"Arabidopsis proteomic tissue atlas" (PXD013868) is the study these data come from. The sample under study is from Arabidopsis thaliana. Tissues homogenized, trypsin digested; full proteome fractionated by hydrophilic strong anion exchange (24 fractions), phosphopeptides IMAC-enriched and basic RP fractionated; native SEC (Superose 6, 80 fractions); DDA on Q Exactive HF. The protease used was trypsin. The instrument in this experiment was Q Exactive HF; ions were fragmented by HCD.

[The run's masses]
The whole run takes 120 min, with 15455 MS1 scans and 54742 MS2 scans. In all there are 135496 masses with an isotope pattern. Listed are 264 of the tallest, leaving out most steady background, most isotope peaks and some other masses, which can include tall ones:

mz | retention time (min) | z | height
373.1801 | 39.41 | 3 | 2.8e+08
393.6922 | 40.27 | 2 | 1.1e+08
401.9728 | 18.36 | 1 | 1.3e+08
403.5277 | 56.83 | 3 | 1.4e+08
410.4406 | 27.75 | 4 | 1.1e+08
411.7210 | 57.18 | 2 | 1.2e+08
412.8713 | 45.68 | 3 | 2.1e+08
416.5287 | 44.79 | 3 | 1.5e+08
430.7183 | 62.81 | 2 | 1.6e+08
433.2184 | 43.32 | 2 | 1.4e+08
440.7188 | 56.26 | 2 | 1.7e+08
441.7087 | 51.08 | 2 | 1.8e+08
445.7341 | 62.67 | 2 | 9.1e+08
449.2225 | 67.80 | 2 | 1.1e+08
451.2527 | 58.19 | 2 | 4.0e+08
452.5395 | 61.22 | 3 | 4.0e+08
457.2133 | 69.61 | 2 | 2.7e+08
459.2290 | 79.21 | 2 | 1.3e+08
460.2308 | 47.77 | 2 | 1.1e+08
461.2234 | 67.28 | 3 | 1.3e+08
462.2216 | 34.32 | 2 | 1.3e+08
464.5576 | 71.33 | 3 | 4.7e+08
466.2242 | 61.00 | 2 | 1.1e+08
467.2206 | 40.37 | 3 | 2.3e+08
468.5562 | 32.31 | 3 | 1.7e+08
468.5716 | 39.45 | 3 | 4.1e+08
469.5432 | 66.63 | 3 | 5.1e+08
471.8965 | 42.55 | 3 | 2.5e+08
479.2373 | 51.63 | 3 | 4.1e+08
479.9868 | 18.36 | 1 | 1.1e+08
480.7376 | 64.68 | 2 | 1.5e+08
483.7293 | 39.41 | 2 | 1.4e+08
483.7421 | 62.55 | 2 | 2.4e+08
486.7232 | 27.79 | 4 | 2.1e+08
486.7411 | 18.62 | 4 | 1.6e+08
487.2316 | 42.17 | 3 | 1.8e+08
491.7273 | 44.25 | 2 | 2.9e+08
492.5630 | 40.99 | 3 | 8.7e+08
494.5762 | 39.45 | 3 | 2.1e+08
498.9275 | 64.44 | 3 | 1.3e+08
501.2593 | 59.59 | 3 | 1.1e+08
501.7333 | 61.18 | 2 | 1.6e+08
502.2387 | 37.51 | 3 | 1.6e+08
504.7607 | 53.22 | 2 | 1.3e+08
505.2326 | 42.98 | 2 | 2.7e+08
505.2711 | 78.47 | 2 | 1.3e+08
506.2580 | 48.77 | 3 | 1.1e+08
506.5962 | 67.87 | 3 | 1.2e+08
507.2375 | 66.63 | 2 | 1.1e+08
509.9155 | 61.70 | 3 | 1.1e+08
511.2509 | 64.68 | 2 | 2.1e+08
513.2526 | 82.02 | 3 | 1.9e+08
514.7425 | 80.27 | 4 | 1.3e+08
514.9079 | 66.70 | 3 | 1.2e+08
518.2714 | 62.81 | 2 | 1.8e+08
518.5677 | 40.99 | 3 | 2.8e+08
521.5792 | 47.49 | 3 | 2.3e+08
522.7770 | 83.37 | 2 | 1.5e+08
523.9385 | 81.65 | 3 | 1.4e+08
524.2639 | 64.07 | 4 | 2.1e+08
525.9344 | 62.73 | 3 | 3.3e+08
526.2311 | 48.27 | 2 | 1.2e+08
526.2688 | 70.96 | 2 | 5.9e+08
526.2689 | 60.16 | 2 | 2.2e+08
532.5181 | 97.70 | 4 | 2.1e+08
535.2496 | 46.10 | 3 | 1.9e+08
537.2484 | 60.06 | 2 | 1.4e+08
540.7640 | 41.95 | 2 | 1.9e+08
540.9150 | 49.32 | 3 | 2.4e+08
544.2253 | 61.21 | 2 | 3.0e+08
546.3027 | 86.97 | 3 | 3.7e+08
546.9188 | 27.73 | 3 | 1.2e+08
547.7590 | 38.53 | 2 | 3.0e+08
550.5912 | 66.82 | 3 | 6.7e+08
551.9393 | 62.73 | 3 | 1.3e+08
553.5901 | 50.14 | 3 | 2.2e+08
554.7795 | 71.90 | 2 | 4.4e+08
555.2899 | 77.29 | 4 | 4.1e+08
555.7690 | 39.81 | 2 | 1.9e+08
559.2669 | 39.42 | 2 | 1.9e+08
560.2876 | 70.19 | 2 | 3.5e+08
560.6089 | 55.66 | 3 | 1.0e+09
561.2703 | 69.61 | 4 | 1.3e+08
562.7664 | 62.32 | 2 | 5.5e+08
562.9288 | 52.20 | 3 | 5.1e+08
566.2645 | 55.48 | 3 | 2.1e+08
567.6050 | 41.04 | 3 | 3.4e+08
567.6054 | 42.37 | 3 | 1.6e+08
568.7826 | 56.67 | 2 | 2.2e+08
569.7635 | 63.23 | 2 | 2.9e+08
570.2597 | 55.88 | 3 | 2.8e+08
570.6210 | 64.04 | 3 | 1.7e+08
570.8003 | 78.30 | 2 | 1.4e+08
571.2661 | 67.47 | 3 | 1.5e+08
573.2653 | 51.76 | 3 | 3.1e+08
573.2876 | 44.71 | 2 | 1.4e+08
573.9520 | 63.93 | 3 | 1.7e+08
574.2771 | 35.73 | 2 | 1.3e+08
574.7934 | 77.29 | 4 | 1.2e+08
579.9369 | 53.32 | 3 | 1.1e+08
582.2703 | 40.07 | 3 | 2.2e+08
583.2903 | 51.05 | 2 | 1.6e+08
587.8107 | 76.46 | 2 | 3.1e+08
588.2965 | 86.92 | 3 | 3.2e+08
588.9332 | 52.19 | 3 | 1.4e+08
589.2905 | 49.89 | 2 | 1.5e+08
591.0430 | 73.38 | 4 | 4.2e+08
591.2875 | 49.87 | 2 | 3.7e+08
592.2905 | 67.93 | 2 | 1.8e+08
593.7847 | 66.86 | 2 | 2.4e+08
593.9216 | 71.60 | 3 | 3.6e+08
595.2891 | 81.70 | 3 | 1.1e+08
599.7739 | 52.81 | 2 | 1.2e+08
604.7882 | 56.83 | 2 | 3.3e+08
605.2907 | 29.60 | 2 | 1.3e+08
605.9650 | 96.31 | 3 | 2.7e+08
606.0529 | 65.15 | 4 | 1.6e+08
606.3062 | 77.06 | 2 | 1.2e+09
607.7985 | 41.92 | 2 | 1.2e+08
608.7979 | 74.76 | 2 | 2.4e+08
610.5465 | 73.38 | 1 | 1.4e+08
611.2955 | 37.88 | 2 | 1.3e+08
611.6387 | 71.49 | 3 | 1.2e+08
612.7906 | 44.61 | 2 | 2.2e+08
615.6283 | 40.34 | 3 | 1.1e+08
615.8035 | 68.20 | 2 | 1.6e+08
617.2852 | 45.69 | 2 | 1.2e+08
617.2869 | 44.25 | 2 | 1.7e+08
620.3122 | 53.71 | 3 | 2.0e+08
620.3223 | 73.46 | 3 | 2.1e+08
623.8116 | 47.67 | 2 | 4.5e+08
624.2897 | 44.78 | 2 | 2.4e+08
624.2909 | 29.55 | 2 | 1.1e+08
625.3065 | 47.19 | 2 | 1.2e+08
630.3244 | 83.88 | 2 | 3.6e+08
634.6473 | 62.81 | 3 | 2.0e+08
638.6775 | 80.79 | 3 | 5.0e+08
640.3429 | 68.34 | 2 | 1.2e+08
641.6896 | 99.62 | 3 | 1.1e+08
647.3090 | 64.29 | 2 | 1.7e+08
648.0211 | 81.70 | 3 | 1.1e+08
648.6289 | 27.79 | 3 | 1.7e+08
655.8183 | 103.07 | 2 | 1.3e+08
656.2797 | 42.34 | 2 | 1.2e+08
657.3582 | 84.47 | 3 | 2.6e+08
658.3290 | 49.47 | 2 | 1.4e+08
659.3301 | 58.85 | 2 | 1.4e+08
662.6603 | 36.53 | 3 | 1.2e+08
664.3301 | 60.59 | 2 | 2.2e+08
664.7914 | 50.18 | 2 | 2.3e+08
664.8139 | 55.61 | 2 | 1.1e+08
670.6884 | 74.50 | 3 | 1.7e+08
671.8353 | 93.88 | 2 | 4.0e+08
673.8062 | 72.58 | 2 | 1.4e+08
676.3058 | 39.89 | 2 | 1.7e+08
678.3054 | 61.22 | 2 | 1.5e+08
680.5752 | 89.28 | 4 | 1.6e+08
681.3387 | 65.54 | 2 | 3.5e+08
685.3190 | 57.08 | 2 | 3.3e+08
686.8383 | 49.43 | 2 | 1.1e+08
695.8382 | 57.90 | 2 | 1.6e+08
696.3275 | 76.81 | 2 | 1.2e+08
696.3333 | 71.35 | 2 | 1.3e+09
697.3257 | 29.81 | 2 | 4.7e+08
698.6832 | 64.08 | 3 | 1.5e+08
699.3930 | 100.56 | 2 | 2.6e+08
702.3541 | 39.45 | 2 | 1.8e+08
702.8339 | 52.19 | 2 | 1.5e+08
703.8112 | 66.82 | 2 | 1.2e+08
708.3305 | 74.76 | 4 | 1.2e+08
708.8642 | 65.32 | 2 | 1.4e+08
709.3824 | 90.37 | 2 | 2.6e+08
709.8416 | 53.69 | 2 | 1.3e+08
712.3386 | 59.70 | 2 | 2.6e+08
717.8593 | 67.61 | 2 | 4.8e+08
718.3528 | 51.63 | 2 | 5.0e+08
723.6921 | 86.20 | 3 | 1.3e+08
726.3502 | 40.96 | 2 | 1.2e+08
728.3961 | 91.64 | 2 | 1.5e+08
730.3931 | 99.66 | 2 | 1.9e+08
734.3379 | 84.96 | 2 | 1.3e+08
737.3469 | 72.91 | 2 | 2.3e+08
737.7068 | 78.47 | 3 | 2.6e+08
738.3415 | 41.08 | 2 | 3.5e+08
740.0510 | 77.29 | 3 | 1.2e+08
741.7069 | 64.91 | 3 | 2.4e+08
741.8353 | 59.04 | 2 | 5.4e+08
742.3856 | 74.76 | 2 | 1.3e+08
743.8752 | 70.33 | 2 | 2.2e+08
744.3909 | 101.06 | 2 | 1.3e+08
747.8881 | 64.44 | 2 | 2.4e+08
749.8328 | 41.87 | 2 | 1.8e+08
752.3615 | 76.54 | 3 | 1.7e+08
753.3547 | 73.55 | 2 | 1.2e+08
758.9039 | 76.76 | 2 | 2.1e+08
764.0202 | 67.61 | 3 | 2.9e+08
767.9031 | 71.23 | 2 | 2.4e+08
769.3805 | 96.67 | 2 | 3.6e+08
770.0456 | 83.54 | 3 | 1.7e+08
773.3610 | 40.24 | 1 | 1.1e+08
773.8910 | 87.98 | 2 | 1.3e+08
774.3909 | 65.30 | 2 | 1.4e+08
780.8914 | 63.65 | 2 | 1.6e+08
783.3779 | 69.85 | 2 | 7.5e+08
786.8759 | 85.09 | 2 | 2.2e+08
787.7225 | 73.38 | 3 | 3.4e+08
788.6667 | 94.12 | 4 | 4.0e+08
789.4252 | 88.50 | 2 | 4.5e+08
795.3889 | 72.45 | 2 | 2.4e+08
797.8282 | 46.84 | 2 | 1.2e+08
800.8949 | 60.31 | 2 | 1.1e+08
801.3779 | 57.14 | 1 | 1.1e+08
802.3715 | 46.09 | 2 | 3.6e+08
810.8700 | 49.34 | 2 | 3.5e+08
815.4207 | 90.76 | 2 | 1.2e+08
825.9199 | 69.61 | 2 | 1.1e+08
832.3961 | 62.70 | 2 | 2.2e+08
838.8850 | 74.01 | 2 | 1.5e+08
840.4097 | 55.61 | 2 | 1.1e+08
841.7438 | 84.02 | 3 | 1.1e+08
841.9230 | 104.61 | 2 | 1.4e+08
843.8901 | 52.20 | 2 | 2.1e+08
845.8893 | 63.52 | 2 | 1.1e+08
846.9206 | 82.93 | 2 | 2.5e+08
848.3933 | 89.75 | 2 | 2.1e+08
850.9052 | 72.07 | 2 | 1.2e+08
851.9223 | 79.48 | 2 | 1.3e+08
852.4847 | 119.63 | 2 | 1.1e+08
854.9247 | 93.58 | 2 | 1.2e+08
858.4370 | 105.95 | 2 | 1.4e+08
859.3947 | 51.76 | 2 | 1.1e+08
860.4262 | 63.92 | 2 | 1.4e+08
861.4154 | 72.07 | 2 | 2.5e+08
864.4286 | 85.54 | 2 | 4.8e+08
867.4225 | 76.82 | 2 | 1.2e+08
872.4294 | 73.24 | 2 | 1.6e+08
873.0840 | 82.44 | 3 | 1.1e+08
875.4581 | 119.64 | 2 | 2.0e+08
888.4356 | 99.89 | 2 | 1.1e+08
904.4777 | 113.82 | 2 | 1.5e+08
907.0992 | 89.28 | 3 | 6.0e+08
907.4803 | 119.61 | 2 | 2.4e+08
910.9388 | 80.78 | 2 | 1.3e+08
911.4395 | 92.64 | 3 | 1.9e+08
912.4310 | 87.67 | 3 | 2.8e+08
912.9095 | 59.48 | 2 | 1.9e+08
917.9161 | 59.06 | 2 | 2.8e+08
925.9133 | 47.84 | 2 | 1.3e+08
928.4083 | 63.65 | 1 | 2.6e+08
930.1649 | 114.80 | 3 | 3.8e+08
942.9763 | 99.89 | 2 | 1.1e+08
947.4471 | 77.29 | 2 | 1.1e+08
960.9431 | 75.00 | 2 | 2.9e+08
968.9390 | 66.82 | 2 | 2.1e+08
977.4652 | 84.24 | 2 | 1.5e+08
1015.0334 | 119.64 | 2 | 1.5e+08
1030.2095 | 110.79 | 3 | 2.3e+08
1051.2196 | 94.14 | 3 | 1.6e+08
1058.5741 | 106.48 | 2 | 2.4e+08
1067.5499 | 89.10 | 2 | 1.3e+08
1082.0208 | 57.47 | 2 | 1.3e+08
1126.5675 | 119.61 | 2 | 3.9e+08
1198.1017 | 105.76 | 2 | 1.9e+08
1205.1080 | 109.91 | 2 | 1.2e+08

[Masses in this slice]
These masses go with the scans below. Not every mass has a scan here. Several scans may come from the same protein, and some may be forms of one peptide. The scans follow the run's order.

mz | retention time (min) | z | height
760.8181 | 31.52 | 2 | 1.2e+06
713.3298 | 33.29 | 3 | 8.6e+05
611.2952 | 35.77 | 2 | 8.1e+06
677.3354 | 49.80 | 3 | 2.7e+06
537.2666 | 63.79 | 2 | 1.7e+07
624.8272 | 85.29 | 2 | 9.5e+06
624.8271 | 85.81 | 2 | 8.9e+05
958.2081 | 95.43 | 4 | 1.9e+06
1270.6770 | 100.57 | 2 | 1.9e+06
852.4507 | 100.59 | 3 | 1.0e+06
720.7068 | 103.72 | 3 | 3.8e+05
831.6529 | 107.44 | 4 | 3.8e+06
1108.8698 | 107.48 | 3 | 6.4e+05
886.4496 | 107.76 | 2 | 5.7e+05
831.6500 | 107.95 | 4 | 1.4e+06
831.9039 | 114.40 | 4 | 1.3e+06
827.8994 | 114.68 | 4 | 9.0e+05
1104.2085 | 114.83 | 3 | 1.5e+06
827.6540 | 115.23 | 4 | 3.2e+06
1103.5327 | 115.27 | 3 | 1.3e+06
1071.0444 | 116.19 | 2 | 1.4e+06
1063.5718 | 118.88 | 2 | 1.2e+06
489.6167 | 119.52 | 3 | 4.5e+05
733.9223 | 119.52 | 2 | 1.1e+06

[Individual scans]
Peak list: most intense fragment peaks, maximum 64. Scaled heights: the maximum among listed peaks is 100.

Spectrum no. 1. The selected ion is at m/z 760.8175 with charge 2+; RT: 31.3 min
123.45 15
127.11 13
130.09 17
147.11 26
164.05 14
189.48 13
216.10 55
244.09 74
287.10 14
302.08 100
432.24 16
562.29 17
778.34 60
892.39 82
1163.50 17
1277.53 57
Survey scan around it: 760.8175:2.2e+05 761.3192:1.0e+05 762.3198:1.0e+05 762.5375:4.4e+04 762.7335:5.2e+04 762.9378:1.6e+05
Best match: NENGDVNGC[Carbamidomethyl]EDGLK (90%)
Explained peaks: 130.09 y1-NH3; 147.11 y1; 216.10 a2; 244.09 b2; 287.10 int(NGD); 432.24 y4; 778.34 y7; 892.39 y8; 1163.50 y11; 1277.53 y12

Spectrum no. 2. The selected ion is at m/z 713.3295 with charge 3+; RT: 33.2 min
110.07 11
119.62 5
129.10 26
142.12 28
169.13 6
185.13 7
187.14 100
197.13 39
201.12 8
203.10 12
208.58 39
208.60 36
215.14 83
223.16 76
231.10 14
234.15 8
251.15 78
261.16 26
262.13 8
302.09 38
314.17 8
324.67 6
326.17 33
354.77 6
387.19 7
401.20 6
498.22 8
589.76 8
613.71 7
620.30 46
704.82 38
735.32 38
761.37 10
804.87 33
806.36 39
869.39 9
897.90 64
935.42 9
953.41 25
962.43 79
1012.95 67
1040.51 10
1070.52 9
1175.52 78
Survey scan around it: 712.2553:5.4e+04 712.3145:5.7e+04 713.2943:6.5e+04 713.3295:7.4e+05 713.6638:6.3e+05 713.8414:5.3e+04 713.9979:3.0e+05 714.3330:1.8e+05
Best match: ITEGESITEDKEAN[Deamidated]SSNAGGK (98%)
Explained peaks: 129.10 y1-H2O; 187.14 a2; 197.13 b2-H2O; 201.12 int(SI); 203.10 int(TE-CO); 215.14 b2; 231.10 int(TE); 261.16 y3; 326.17 b3-H2O; 387.19 int(GESI); 401.20 b4; 589.76 y12++; 620.30 y7; 704.82 y14++; 735.32 y8; 804.87 y16++; 806.36 y9; 869.39 y17++; 897.90 y18++; 953.41 y19-H2O++; 962.43 y19++; 1012.95 y20++

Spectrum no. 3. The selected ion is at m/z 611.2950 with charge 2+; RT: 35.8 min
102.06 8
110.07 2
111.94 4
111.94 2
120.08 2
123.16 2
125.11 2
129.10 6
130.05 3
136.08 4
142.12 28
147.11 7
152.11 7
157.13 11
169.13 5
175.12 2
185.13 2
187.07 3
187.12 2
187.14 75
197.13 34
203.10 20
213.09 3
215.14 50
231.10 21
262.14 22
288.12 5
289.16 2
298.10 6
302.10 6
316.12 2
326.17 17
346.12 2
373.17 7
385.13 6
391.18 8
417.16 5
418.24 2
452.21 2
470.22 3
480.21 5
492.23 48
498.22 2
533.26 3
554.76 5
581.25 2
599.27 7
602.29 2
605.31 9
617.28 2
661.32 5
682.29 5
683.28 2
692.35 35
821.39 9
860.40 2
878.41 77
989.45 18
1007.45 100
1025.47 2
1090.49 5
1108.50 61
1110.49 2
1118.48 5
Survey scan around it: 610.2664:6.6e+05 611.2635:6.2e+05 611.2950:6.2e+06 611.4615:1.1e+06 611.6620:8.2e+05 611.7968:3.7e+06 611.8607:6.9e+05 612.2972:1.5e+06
Best match: ITEGESITEDK (99%)
Explained peaks: 102.06 imm E; 129.10 y1-H2O; 147.11 y1; 187.07 int(EG); 187.14 a2; 197.13 b2-H2O; 203.10 int(TE-CO); 213.09 int(TE-H2O); 215.14 b2; 231.10 int(TE); 262.14 y2; 288.12 int(TEG); 298.10 int(EGE-H2O); 316.12 int(EGE); 326.17 b3-H2O; 346.12 int(TED); 373.17 y3-H2O; 391.18 y3; 417.16 int(TEGE); 492.23 y4; 554.76 y10++; 599.27 b6-H2O; 602.29 precursor-H2O++; 605.31 y5; 617.28 b6; 692.35 y6; 821.39 y7; 860.40 y8-H2O; 878.41 y8; 989.45 y9-H2O; 1007.45 y9; 1090.49 y10-H2O; 1108.50 y10

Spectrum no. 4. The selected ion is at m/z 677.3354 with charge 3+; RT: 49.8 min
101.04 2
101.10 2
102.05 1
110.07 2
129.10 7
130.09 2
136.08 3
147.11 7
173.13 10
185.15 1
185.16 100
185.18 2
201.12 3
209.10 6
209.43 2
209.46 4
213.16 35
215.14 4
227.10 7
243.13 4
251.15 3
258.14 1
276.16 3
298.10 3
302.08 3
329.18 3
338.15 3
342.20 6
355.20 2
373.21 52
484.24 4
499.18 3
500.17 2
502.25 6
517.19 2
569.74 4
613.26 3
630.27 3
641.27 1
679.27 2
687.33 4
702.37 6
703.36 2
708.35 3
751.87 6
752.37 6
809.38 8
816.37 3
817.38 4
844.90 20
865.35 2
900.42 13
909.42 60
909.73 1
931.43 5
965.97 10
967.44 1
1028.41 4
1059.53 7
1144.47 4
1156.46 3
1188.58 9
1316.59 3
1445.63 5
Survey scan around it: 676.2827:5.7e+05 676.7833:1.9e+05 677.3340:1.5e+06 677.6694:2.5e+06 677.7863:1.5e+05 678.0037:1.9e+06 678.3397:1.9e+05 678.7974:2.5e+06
Best match: VIEADSNIEKNDSLEPEK (99%)
Explained peaks: 102.05 imm E; 129.10 y1-H2O; 130.09 y1-NH3; 147.11 y1; 173.13 int(SL-CO); 185.16 a2; 201.12 int(SL); 213.16 b2; 215.14 int(IE-CO); 227.10 int(EP); 243.13 int(IE); 258.14 y2-H2O; 276.16 y2; 342.20 b3; 355.20 y3-H2O; 373.21 y3; 484.24 y4-H2O; 502.25 y4; 702.37 y6; 708.35 y12++; 751.87 y13++; 752.37 y13++ isotope; 809.38 y14++; 844.90 y15++; 900.42 y16-H2O++; 909.42 y16++; 931.43 y8; 965.97 y17++; 1059.53 y9; 1188.58 y10

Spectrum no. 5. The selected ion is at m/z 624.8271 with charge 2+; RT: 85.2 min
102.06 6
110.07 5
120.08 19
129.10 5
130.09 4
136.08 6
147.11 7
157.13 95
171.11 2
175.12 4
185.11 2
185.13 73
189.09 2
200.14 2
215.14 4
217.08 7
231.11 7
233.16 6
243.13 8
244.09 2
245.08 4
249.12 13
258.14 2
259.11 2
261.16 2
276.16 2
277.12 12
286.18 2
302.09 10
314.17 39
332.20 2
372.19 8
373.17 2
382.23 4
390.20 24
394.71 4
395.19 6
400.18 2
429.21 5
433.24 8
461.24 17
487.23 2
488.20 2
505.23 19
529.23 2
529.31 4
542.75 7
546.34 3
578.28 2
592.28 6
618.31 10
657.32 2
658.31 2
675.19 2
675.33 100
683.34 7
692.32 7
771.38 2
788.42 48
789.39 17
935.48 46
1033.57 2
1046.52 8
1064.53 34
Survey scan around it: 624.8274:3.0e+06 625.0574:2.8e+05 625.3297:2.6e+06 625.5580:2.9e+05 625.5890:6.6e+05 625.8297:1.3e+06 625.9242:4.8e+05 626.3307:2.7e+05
Best match: ALEFLGLDNEK (99%)
Explained peaks: 102.06 imm E; 120.08 imm F; 129.10 y1-H2O; 130.09 y1-NH3; 147.11 y1; 157.13 a2; 171.11 int(LG); 185.13 b2; 215.14 int(LE-CO); 233.16 int(FL-CO); 243.13 int(LE); 244.09 int(NE); 249.12 int(EF-CO); 258.14 y2-H2O; 259.11 int(EF-H2O); 261.16 int(FL); 276.16 y2; 277.12 int(EF); 286.18 a3; 314.17 b3; 372.19 y3-H2O; 373.17 y3-NH3; 390.20 y3; 394.71 y7++; 400.18 int(GLDN); 433.24 a4; 461.24 b4; 488.20 y4-NH3; 505.23 y4; 618.31 y5; 657.32 y6-H2O; 658.31 y6-NH3; 675.33 y6; 788.42 y7; 935.48 y8; 1046.52 y9-H2O; 1064.53 y9

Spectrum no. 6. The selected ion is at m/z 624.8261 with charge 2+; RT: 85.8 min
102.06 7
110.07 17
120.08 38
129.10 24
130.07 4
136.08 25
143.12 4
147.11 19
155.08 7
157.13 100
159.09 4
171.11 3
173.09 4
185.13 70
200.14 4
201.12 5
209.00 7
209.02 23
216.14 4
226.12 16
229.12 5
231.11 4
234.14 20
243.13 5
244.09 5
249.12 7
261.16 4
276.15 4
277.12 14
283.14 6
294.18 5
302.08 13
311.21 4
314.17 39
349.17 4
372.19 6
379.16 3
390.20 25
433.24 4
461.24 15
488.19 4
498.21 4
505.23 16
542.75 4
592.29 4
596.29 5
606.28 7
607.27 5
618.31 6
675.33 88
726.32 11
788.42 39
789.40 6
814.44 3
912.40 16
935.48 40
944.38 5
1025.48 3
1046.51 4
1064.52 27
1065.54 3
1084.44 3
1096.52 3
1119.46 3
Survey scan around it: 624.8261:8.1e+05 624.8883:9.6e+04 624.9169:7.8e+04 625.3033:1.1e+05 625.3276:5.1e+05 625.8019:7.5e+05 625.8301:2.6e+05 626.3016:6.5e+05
Same precursor as scan 5. Recurring here: that scan's y2, y3, y4, y5, y6, y7, y8 and y9.
Best match: ALEFLGLDNEK (99%)
Explained peaks: 102.06 imm E; 120.08 imm F; 129.10 y1-H2O; 143.12 int(LG-CO); 147.11 y1; 157.13 a2; 171.11 int(LG); 185.13 b2; 201.12 int(LD-CO); 229.12 int(LD); 243.13 int(LE); 244.09 int(NE); 249.12 int(EF-CO); 261.16 int(FL); 276.15 y2; 277.12 int(EF); 314.17 b3; 372.19 y3-H2O; 390.20 y3; 433.24 a4; 461.24 b4; 505.23 y4; 618.31 y5; 675.33 y6; 788.42 y7; 935.48 y8; 1046.51 y9-H2O; 1064.52 y9
Apparently also in the isolation window: GPALWDIYC[Carbamidomethyl]R (2+, m/z 625.80): 155.08 b2; 226.12 b3; 726.32 y5; 912.40 y6; 1025.48 y7; 1096.52 y8

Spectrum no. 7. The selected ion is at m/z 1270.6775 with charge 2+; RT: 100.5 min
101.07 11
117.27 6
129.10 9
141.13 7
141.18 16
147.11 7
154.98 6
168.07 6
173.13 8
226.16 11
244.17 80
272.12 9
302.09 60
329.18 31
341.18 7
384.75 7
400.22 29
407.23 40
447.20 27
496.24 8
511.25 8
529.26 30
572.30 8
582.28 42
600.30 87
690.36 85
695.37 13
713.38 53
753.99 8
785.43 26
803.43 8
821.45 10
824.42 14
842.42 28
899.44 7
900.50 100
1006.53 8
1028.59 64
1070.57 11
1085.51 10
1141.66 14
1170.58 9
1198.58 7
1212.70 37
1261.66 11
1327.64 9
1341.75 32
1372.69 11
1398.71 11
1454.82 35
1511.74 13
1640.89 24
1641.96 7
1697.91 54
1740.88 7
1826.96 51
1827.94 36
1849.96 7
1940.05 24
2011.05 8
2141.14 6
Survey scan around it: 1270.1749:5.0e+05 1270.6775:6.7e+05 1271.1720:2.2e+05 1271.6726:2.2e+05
Best match: SLQAEAIEGGELEAIKPLPWYPK picked at isotope +1 (99%)
Explained peaks: 101.07 imm Q; 129.10 y1-H2O; 147.11 y1; 173.13 a2; 226.16 y2-H2O; 244.17 y2; 272.12 int(AEA); 329.18 b3; 400.22 b4; 407.23 y3; 447.20 int(PWY); 511.25 b5-H2O; 529.26 b5; 572.30 a6; 582.28 b6-H2O; 600.30 b6; 690.36 y5; 695.37 b7-H2O; 713.38 b7; 803.43 y6; 824.42 b8-H2O; 842.42 b8; 899.44 b9; 900.50 y7; 1028.59 y8; 1070.57 y19++; 1085.51 b11; 1141.66 y9; 1198.58 b12; 1212.70 y10; 1261.66 precursor-NH3++; 1327.64 b13; 1341.75 y11; 1454.82 y12; 1511.74 b15; 1640.89 y14; 1697.91 y15; 1826.96 y16; 1849.96 b18; 1940.05 y17

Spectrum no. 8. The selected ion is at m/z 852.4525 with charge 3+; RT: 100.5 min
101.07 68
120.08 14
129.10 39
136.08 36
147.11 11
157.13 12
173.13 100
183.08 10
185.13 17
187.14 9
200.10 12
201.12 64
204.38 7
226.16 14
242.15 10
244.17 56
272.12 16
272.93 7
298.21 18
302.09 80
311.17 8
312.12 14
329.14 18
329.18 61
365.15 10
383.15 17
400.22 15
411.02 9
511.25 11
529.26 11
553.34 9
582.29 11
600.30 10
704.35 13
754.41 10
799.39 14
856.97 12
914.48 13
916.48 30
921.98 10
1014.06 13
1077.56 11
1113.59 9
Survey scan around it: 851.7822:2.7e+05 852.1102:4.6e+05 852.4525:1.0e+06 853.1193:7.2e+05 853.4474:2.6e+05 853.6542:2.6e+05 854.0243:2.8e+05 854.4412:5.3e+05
Best match: SLQAEAIEGGELEAIKPLPW[Oxidation]YPK (40%)
Explained peaks: 101.07 imm Q; 129.10 y1-H2O; 136.08 imm Y; 147.11 y1; 157.13 int(AI-CO); 173.13 a2; 185.13 int(AI); 200.10 int(QA); 201.12 b2; 226.16 y2-H2O; 242.15 int(LQ); 244.17 y2; 272.12 int(AEA); 311.17 b3-H2O; 329.14 int(QAE); 329.18 b3; 400.22 b4; 511.25 b5-H2O; 529.26 b5; 582.29 b6-H2O; 600.30 b6; 916.48 y7; 921.98 y16++; 1014.06 y18++

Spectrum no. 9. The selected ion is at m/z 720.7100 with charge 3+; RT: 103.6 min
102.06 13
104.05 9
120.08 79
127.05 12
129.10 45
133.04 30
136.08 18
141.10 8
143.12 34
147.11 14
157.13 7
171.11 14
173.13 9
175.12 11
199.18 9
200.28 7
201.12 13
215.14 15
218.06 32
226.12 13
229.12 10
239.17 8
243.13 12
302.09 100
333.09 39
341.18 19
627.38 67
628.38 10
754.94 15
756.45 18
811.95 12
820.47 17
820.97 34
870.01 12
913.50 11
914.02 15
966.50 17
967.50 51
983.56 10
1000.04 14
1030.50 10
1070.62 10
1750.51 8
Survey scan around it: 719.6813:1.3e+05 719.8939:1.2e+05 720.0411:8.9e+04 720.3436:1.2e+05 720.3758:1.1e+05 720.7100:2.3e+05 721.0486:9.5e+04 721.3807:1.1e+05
Best match: C[Carbamidomethyl]GDSVELLDVSDKLPELIR picked at isotope +2 (90%)
Explained peaks: 102.06 imm E; 133.04 a1; 175.12 y1; 218.06 b2; 333.09 b3; 627.38 y5; 811.95 y14-NH3++; 820.47 y14++; 820.97 y14++ isotope; 870.01 y15++; 1070.62 y9

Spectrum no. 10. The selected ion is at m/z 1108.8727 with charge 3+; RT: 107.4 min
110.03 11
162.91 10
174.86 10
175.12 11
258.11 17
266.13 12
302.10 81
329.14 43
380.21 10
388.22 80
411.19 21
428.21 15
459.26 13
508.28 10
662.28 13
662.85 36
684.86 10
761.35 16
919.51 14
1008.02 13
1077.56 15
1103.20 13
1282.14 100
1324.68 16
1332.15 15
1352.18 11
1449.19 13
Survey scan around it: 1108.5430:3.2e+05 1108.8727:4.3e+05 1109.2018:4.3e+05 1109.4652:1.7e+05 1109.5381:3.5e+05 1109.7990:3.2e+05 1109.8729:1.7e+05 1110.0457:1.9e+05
Best match: QEAVSM[Oxidation]VPPLFLDVHPDHFVLDMC[Carbamidomethyl]AAPGSK picked at isotope +1 (90%)
Explained peaks: 258.11 b2; 329.14 b3; 388.22 y4; 411.19 y8++; 428.21 b4; 459.26 y5; 662.28 b6; 761.35 b7; 1282.14 y23++

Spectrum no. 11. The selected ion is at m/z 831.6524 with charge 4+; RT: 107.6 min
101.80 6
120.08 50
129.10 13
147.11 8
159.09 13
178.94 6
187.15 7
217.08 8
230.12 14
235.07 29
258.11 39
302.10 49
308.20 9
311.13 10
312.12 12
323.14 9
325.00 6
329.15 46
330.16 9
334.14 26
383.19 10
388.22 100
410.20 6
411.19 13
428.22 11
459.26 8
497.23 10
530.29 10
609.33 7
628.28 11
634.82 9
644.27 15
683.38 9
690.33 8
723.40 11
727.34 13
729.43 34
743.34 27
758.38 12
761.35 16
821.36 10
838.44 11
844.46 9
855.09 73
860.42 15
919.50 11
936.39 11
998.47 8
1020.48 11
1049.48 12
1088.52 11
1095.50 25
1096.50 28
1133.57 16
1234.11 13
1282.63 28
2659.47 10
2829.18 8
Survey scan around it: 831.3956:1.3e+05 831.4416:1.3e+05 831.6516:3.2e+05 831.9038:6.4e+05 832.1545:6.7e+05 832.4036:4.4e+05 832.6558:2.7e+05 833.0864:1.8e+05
Best match: QEAVSM[Oxidation]VPPLFLDVHPDHFVLDMC[Carbamidomethyl]AAPGSK (90%)
Explained peaks: 120.08 imm F; 129.10 y1-H2O; 147.11 y1; 230.12 a2; 235.07 int(SM[Oxidation]); 258.11 b2; 308.20 int(PPL); 311.13 b3-H2O; 312.12 b3-NH3; 329.15 b3; 334.14 int(VSM[Oxidation]); 388.22 y4; 410.20 b4-H2O; 411.19 y8++; 428.22 b4; 459.26 y5; 497.23 b5-H2O; 530.29 y6; 644.27 b6-H2O; 683.38 int(PPLFLD); 690.33 y7; 743.34 b7-H2O; 761.35 b7; 821.36 y8; 855.09 y23+++; 936.39 y9; 998.47 y18++; 1049.48 y10; 1088.52 b19++

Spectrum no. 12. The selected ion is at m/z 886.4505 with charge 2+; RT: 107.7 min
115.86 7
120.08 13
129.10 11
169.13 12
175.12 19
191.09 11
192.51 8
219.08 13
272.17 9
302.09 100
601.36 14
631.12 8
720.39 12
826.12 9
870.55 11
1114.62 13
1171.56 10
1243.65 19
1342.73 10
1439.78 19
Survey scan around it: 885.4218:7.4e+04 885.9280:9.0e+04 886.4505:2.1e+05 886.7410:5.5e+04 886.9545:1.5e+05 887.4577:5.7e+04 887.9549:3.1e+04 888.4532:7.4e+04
Best match: SMNPVEDEAVVAEILR (99%)
Explained peaks: 175.12 y1; 191.09 a2; 219.08 b2; 601.36 y5; 720.39 y13++; 870.55 y8; 1114.62 y10; 1243.65 y11; 1342.73 y12; 1439.78 y13

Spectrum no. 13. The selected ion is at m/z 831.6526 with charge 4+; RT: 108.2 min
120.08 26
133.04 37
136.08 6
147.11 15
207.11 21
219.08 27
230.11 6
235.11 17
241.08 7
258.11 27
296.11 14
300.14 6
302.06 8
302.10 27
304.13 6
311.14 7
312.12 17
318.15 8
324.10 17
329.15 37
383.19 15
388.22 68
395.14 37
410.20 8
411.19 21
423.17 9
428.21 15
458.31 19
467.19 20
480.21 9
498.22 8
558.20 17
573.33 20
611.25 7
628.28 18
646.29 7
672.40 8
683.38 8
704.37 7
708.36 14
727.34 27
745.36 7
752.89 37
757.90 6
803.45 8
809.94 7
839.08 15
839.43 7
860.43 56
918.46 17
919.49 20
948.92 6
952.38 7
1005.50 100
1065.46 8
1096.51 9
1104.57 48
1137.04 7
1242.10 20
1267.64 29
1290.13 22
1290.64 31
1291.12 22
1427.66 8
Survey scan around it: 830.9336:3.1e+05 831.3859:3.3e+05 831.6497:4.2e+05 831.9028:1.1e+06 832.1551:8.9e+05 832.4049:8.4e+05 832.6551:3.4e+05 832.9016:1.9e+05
The same precursor as scan 11. A modification may sit on another residue here, which would move the fragments between the two sites. The peaks in common include that scan's b2, b3, b4, y1 and y4.
Best match: QEAVSMVPPLFLDVHPDHFVLDM[Oxidation]C[Carbamidomethyl]AAPGSK (90%)
Explained peaks: 120.08 imm F; 133.04 imm C(cam); 147.11 y1; 230.11 a2; 241.08 b2-NH3; 258.11 b2; 300.14 int(VSM-H2O); 311.14 b3-H2O; 312.12 b3-NH3; 318.15 int(VSM); 329.15 b3; 388.22 y4; 410.20 b4-H2O; 411.19 b4-NH3; 428.21 b4; 498.22 b5-NH3; 628.28 b6-H2O; 646.29 b6; 683.38 int(PPLFLD); 727.34 b7-H2O; 745.36 b7; 860.43 y23+++; 952.38 y9; 1065.46 y10; 1290.13 y23++

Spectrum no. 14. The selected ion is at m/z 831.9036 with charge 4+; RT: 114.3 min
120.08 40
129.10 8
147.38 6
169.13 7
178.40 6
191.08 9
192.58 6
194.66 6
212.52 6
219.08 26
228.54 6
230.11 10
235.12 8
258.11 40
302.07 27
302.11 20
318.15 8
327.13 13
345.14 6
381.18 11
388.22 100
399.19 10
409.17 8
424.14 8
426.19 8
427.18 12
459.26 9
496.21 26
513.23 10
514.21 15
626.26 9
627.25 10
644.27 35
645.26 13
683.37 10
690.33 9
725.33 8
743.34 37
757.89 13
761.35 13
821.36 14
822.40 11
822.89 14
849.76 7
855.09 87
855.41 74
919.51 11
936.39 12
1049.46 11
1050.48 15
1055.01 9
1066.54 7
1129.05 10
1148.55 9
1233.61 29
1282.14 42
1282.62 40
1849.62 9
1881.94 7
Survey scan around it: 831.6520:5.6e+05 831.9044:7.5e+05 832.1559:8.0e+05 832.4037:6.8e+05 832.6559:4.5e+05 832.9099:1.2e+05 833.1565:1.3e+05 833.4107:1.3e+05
Best match: QESVSMVPPLFLDVHPDHFVLDMC[Carbamidomethyl]AAPGSK picked at isotope +1 (90%)
Explained peaks: 120.08 imm F; 129.10 y1-H2O; 191.08 int(SM-CO); 219.08 int(SM); 230.11 a2; 235.12 int(HP); 258.11 b2; 318.15 int(VSM); 327.13 b3-H2O; 345.14 b3; 388.22 y4; 426.19 b4-H2O; 427.18 b4-NH3; 459.26 y5; 513.23 b5-H2O; 514.21 b5-NH3; 644.27 b6-H2O; 645.26 b6-NH3; 683.37 int(PPLFLD); 690.33 y7; 743.34 b7-H2O; 761.35 b7; 821.36 y8; 822.89 y15++; 855.09 y23+++; 936.39 y9; 1049.46 y10; 1055.01 y19++; 1129.05 b20-H2O++; 1148.55 y11; 1233.61 y22++; 1282.14 y23++

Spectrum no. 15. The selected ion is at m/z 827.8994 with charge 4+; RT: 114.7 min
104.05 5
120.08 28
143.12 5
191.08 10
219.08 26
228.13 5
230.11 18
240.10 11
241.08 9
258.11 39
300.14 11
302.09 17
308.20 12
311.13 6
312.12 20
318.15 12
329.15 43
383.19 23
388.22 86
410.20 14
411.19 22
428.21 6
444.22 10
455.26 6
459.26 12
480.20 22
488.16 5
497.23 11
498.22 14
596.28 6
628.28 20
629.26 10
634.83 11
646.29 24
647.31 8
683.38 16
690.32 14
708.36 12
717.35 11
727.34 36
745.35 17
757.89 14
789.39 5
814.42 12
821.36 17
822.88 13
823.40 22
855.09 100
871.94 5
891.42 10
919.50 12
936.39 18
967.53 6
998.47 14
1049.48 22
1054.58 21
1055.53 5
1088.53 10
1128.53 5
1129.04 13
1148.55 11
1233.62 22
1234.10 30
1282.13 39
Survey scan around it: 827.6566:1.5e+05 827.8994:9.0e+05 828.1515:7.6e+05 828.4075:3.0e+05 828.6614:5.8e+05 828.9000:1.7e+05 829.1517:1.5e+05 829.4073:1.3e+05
Best match: QEAVSMVPPLFLDVHPDHFVLDMC[Carbamidomethyl]AAPGSK picked at isotope +1 (99%)
Explained peaks: 104.05 imm M; 120.08 imm F; 191.08 int(SM-CO); 219.08 int(SM); 230.11 a2; 240.10 b2-H2O; 241.08 b2-NH3; 258.11 b2; 300.14 int(VSM-H2O); 308.20 int(PPL); 311.13 b3-H2O; 312.12 b3-NH3; 318.15 int(VSM); 329.15 b3; 388.22 y4; 410.20 b4-H2O; 411.19 y8++; 428.21 b4; 455.26 int(PPLF); 459.26 y5; 497.23 b5-H2O; 498.22 b5-NH3; 596.28 int(PDHFV); 628.28 b6-H2O; 629.26 b6-NH3; 646.29 b6; 683.38 int(PPLFLD); 690.32 y7; 727.34 b7-H2O; 745.35 b7; 821.36 y8; 822.88 y15++; 823.40 precursor-NH3++++; 855.09 y23+++; 871.94 b16-H2O++; 891.42 y16++; 936.39 y9; 998.47 y18++; 1049.48 y10; 1128.53 y20++; 1129.04 y20++ isotope; 1148.55 y11; 1233.62 y22++; 1282.13 y23++

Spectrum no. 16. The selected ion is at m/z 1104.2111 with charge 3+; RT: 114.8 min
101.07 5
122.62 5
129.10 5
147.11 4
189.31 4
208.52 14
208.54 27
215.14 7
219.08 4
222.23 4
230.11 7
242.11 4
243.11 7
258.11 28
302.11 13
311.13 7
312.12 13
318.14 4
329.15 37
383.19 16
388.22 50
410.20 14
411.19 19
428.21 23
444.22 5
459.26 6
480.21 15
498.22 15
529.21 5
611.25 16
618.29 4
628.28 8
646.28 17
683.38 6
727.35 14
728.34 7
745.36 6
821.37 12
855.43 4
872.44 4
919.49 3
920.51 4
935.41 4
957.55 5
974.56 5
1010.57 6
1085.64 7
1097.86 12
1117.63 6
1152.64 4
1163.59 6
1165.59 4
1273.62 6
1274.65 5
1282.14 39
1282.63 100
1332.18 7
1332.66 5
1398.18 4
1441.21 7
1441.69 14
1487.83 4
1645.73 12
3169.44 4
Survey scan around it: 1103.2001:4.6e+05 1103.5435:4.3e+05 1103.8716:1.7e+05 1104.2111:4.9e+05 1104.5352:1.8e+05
Best match: QEAVSMVPPLFLDVHPDHFVLDMC[Carbamidomethyl]AAPGSK picked at isotope +3 (90%)
Explained peaks: 101.07 a1; 129.10 y1-H2O; 147.11 y1; 219.08 int(SM); 230.11 a2; 242.11 int(PGS); 258.11 b2; 311.13 b3-H2O; 312.12 b3-NH3; 329.15 b3; 388.22 y4; 410.20 b4-H2O; 411.19 y8++; 428.21 b4; 459.26 y5; 498.22 b5-NH3; 618.29 a6; 628.28 b6-H2O; 646.28 b6; 683.38 int(PPLFLD); 727.35 b7-H2O; 745.36 b7; 821.37 y8; 872.44 b16-NH3++; 1273.62 y23-NH3++; 1282.14 y23++; 1282.63 y23++ isotope

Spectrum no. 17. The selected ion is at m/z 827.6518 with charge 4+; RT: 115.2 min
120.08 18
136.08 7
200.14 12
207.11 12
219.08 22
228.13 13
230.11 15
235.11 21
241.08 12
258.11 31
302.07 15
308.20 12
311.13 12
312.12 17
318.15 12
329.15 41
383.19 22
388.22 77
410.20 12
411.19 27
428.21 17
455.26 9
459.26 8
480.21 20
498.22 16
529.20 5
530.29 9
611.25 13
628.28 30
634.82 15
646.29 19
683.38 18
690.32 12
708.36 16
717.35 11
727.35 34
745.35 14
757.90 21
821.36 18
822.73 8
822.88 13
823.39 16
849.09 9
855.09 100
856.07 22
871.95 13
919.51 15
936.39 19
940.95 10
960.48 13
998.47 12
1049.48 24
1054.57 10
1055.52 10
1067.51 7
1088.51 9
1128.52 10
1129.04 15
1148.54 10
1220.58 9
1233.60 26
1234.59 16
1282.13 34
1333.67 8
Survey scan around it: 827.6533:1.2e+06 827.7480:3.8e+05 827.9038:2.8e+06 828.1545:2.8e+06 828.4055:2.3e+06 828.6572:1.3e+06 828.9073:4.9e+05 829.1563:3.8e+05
Compared with scan 11, this peptide measures about 16.00 Da lighter. Shared peaks include that scan's y6, y7, y8, y8++, y9, y10, y18++ and y23+++. Shifted by that mass: scan 11's b7 to 745.35.
Best match: QEAVSMVPPLFLDVHPDHFVLDMC[Carbamidomethyl]AAPGSK (99%)
Explained peaks: 120.08 imm F; 219.08 int(SM); 230.11 a2; 241.08 b2-NH3; 258.11 b2; 308.20 int(PPL); 311.13 b3-H2O; 312.12 b3-NH3; 318.15 int(VSM); 329.15 b3; 388.22 y4; 410.20 b4-H2O; 411.19 y8++; 428.21 b4; 455.26 int(PPLF); 459.26 y5; 498.22 b5-NH3; 530.29 y6; 628.28 b6-H2O; 646.29 b6; 683.38 int(PPLFLD); 690.32 y7; 727.35 b7-H2O; 745.35 b7; 821.36 y8; 822.73 y22+++; 822.88 y15++; 823.39 precursor-NH3++++; 855.09 y23+++; 871.95 b16-H2O++; 936.39 y9; 940.95 y17++; 998.47 y18++; 1049.48 y10; 1148.54 y11; 1233.60 y22++; 1282.13 y23++

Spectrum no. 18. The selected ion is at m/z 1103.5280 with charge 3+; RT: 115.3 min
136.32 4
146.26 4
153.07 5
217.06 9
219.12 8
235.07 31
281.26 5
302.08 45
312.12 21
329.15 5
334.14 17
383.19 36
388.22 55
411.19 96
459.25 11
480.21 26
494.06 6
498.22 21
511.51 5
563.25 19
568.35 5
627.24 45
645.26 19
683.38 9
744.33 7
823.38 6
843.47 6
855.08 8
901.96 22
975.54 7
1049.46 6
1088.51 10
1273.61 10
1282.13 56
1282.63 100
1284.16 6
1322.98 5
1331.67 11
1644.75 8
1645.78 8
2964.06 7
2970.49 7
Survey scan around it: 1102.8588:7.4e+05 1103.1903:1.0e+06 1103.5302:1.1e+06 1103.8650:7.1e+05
Best match: QEAVSMVPPLFLDVHPDHFVLDMC[Carbamidomethyl]AAPGSK picked at isotope +1 (75%); alternatively Q[Deamidated]EAVSMVPPLFLDVHPDHFVLDMC[Carbamidomethyl]AAPGSK (15%)
Either deamidation, or the instrument picked a heavier isotope.
Explained peaks, assuming the first: 312.12 b3-NH3; 329.15 b3; 388.22 y4; 411.19 y8++; 459.25 y5; 498.22 b5-NH3; 568.35 int(PPLFL); 683.38 int(PPLFLD); 1049.46 y10; 1273.61 y23-NH3++; 1282.13 y23++; 1282.63 y23++ isotope; 1331.67 y24++; 1644.75 y15

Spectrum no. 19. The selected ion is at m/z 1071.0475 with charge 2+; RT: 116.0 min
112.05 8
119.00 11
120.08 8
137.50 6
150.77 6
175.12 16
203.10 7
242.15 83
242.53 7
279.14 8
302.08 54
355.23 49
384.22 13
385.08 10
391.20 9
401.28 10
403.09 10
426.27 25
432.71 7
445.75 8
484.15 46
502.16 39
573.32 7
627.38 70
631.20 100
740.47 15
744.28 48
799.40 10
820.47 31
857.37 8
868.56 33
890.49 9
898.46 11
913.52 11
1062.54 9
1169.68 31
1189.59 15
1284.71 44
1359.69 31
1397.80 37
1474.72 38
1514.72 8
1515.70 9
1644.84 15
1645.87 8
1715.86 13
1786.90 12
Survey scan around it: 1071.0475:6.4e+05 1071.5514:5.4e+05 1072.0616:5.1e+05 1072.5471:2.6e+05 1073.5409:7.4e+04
Best match: C[Pyro-carbamidomethyl]GDSVELLDVSDKLPELIR (70%)
Explained peaks: 175.12 y1; 385.08 b4-H2O; 401.28 y3; 403.09 b4; 484.15 b5-H2O; 502.16 b5; 627.38 y5; 631.20 b6; 740.47 y6; 744.28 b7; 820.47 y14++; 857.37 b8; 868.56 y7; 913.52 y16++; 1062.54 precursor-NH3++; 1169.68 y10; 1284.71 y11; 1397.80 y12; 1514.72 b14

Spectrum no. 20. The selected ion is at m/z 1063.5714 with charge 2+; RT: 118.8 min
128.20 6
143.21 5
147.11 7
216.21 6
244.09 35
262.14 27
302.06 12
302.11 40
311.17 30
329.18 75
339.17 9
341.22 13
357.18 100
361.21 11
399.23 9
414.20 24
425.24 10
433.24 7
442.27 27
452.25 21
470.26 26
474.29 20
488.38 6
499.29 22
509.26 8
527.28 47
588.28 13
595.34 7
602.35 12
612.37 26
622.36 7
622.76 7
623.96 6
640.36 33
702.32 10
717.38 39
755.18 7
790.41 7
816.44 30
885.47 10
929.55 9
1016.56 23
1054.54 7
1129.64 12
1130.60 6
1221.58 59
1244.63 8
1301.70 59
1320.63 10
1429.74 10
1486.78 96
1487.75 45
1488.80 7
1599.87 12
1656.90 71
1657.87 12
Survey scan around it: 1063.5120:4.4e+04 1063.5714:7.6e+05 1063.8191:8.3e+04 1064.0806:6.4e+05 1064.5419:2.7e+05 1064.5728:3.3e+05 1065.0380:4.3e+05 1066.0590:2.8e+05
Best match: ADGIIGLGQGDLSLVDQLVDK (99%)
Explained peaks: 147.11 y1; 244.09 b3; 262.14 y2; 329.18 a4; 339.17 b4-H2O; 341.22 int(QLV); 357.18 b4; 361.21 y3; 399.23 int(DGII); 414.20 int(QGDL); 442.27 a5; 452.25 b5-H2O; 470.26 b5; 474.29 y4; 499.29 a6; 509.26 b6-H2O; 527.28 b6; 602.35 y5; 612.37 a7; 622.36 b7-H2O; 640.36 b7; 717.38 y6; 816.44 y7; 1016.56 y9; 1129.64 y10; 1301.70 y12; 1429.74 y13; 1486.78 y14; 1599.87 y15

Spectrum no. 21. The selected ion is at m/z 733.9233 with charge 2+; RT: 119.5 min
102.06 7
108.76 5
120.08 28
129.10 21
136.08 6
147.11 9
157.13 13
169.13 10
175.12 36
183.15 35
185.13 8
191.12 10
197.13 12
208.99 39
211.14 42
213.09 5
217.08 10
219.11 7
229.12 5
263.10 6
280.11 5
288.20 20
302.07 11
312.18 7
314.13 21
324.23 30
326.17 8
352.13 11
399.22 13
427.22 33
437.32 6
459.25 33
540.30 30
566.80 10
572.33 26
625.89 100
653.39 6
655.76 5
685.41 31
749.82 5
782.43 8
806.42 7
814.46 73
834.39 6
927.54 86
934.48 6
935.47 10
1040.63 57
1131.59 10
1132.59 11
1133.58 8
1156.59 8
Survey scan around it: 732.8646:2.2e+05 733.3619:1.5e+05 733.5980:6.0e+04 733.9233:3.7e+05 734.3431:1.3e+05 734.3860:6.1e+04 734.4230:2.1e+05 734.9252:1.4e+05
Best match: TDPLLLELIFHR (99%)
Explained peaks: 102.06 imm E; 120.08 imm F; 175.12 y1; 183.15 int(PL-CO); 211.14 int(PL); 213.09 int(DP); 217.08 b2; 312.18 y2; 314.13 b3; 324.23 int(PLL); 326.17 int(DPL); 399.22 y6-NH3++; 427.22 b4; 459.25 y3; 540.30 b5; 572.33 y4; 625.89 y10++; 653.39 b6; 685.41 y5; 782.43 b7; 814.46 y6; 927.54 y7; 1040.63 y8

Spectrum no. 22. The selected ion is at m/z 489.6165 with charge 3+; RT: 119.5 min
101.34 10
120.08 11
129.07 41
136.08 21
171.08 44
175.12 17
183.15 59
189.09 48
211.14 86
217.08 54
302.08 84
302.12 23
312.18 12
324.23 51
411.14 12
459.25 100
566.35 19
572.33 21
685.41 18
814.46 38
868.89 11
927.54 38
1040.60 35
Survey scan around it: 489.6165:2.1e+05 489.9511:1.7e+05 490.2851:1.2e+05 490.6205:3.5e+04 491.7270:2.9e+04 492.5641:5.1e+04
Same neutral mass as scan 21, in a different charge state and at about the same time. Shared peaks include that scan's b2, y1, y2, y3, y4, y5, y6 and y7.
Best match: TDPLLLELIFHR (99%)
Explained peaks: 120.08 imm F; 175.12 y1; 183.15 int(PL-CO); 189.09 a2; 211.14 int(PL); 217.08 b2; 312.18 y2; 324.23 int(PLL); 459.25 y3; 566.35 int(PLLLE); 572.33 y4; 685.41 y5; 814.46 y6; 927.54 y7

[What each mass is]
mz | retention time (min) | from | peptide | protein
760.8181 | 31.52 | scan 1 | NENGDVNGC[Carbamidomethyl]EDGLK | Uncharacterized protein At2g22400 (Q9SJZ4)
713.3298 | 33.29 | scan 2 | ITEGESITEDKEAN[Deamidated]SSNAGGK | Uncharacterized protein At2g22400 (Q9SJZ4)
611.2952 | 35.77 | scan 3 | ITEGESITEDK | Uncharacterized protein At2g22400 (Q9SJZ4)
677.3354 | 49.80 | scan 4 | VIEADSNIEKNDSLEPEK | Uncharacterized protein At2g22400 (Q9SJZ4)
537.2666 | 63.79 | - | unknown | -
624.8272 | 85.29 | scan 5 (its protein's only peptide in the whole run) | ALEFLGLDNEK | ARR4 (rests on one peptide)
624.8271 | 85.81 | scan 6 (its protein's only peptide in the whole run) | ALEFLGLDNEK | ARR4 (rests on one peptide)
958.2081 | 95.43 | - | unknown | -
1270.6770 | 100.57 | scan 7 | SLQAEAIEGGELEAIKPLPWYPK picked at isotope +1 | Uncharacterized protein At2g22400 (Q9SJZ4)
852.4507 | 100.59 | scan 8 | SLQAEAIEGGELEAIKPLPW[Oxidation]YPK (only a guess) | Uncharacterized protein At2g22400 (Q9SJZ4), if the peptide is right
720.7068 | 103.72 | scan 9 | C[Carbamidomethyl]GDSVELLDVSDKLPELIR picked at isotope +2 | Uncharacterized protein At2g22400 (Q9SJZ4)
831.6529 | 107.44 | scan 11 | QEAVSM[Oxidation]VPPLFLDVHPDHFVLDMC[Carbamidomethyl]AAPGSK | Uncharacterized protein At2g22400 (Q9SJZ4)
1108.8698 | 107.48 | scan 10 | QEAVSM[Oxidation]VPPLFLDVHPDHFVLDMC[Carbamidomethyl]AAPGSK picked at isotope +1 | Uncharacterized protein At2g22400 (Q9SJZ4)
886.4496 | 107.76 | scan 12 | SMNPVEDEAVVAEILR | Uncharacterized protein At2g22400 (Q9SJZ4)
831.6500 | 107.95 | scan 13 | QEAVSMVPPLFLDVHPDHFVLDM[Oxidation]C[Carbamidomethyl]AAPGSK | Uncharacterized protein At2g22400 (Q9SJZ4)
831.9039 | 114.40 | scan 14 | QESVSMVPPLFLDVHPDHFVLDMC[Carbamidomethyl]AAPGSK picked at isotope +1 | -
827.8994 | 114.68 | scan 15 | QEAVSMVPPLFLDVHPDHFVLDMC[Carbamidomethyl]AAPGSK picked at isotope +1 | Uncharacterized protein At2g22400 (Q9SJZ4)
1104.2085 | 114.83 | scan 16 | QEAVSMVPPLFLDVHPDHFVLDMC[Carbamidomethyl]AAPGSK picked at isotope +3 | Uncharacterized protein At2g22400 (Q9SJZ4)
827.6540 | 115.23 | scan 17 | QEAVSMVPPLFLDVHPDHFVLDMC[Carbamidomethyl]AAPGSK | Uncharacterized protein At2g22400 (Q9SJZ4)
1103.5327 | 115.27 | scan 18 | QEAVSMVPPLFLDVHPDHFVLDMC[Carbamidomethyl]AAPGSK picked at isotope +1 (uncertain) | Uncharacterized protein At2g22400 (Q9SJZ4)
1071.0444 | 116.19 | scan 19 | C[Pyro-carbamidomethyl]GDSVELLDVSDKLPELIR (uncertain) | Uncharacterized protein At2g22400 (Q9SJZ4), if the peptide is right
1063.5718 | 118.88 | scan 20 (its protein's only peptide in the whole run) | ADGIIGLGQGDLSLVDQLVDK | Peptidase A1 domain-containing protein (A0A178VHM7) (rests on one peptide)
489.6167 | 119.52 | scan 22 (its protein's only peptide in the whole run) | TDPLLLELIFHR | GT19 (rests on one peptide)
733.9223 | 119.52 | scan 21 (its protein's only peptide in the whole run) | TDPLLLELIFHR | GT19 (rests on one peptide)

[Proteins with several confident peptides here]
- Scans 1, 2, 3, 4, 7, 9, 10, 11, 12, 13, 15, 16, 17 and 18: 8 peptides of Uncharacterized protein At2g22400 (At2g22400, Q9SJZ4). These scans cover residues 110-132, 170-199, 342-357, 359-377, 428-441, 555-572 and 574-594 of its 837 residues. Scans 8 and 19 may belong here too.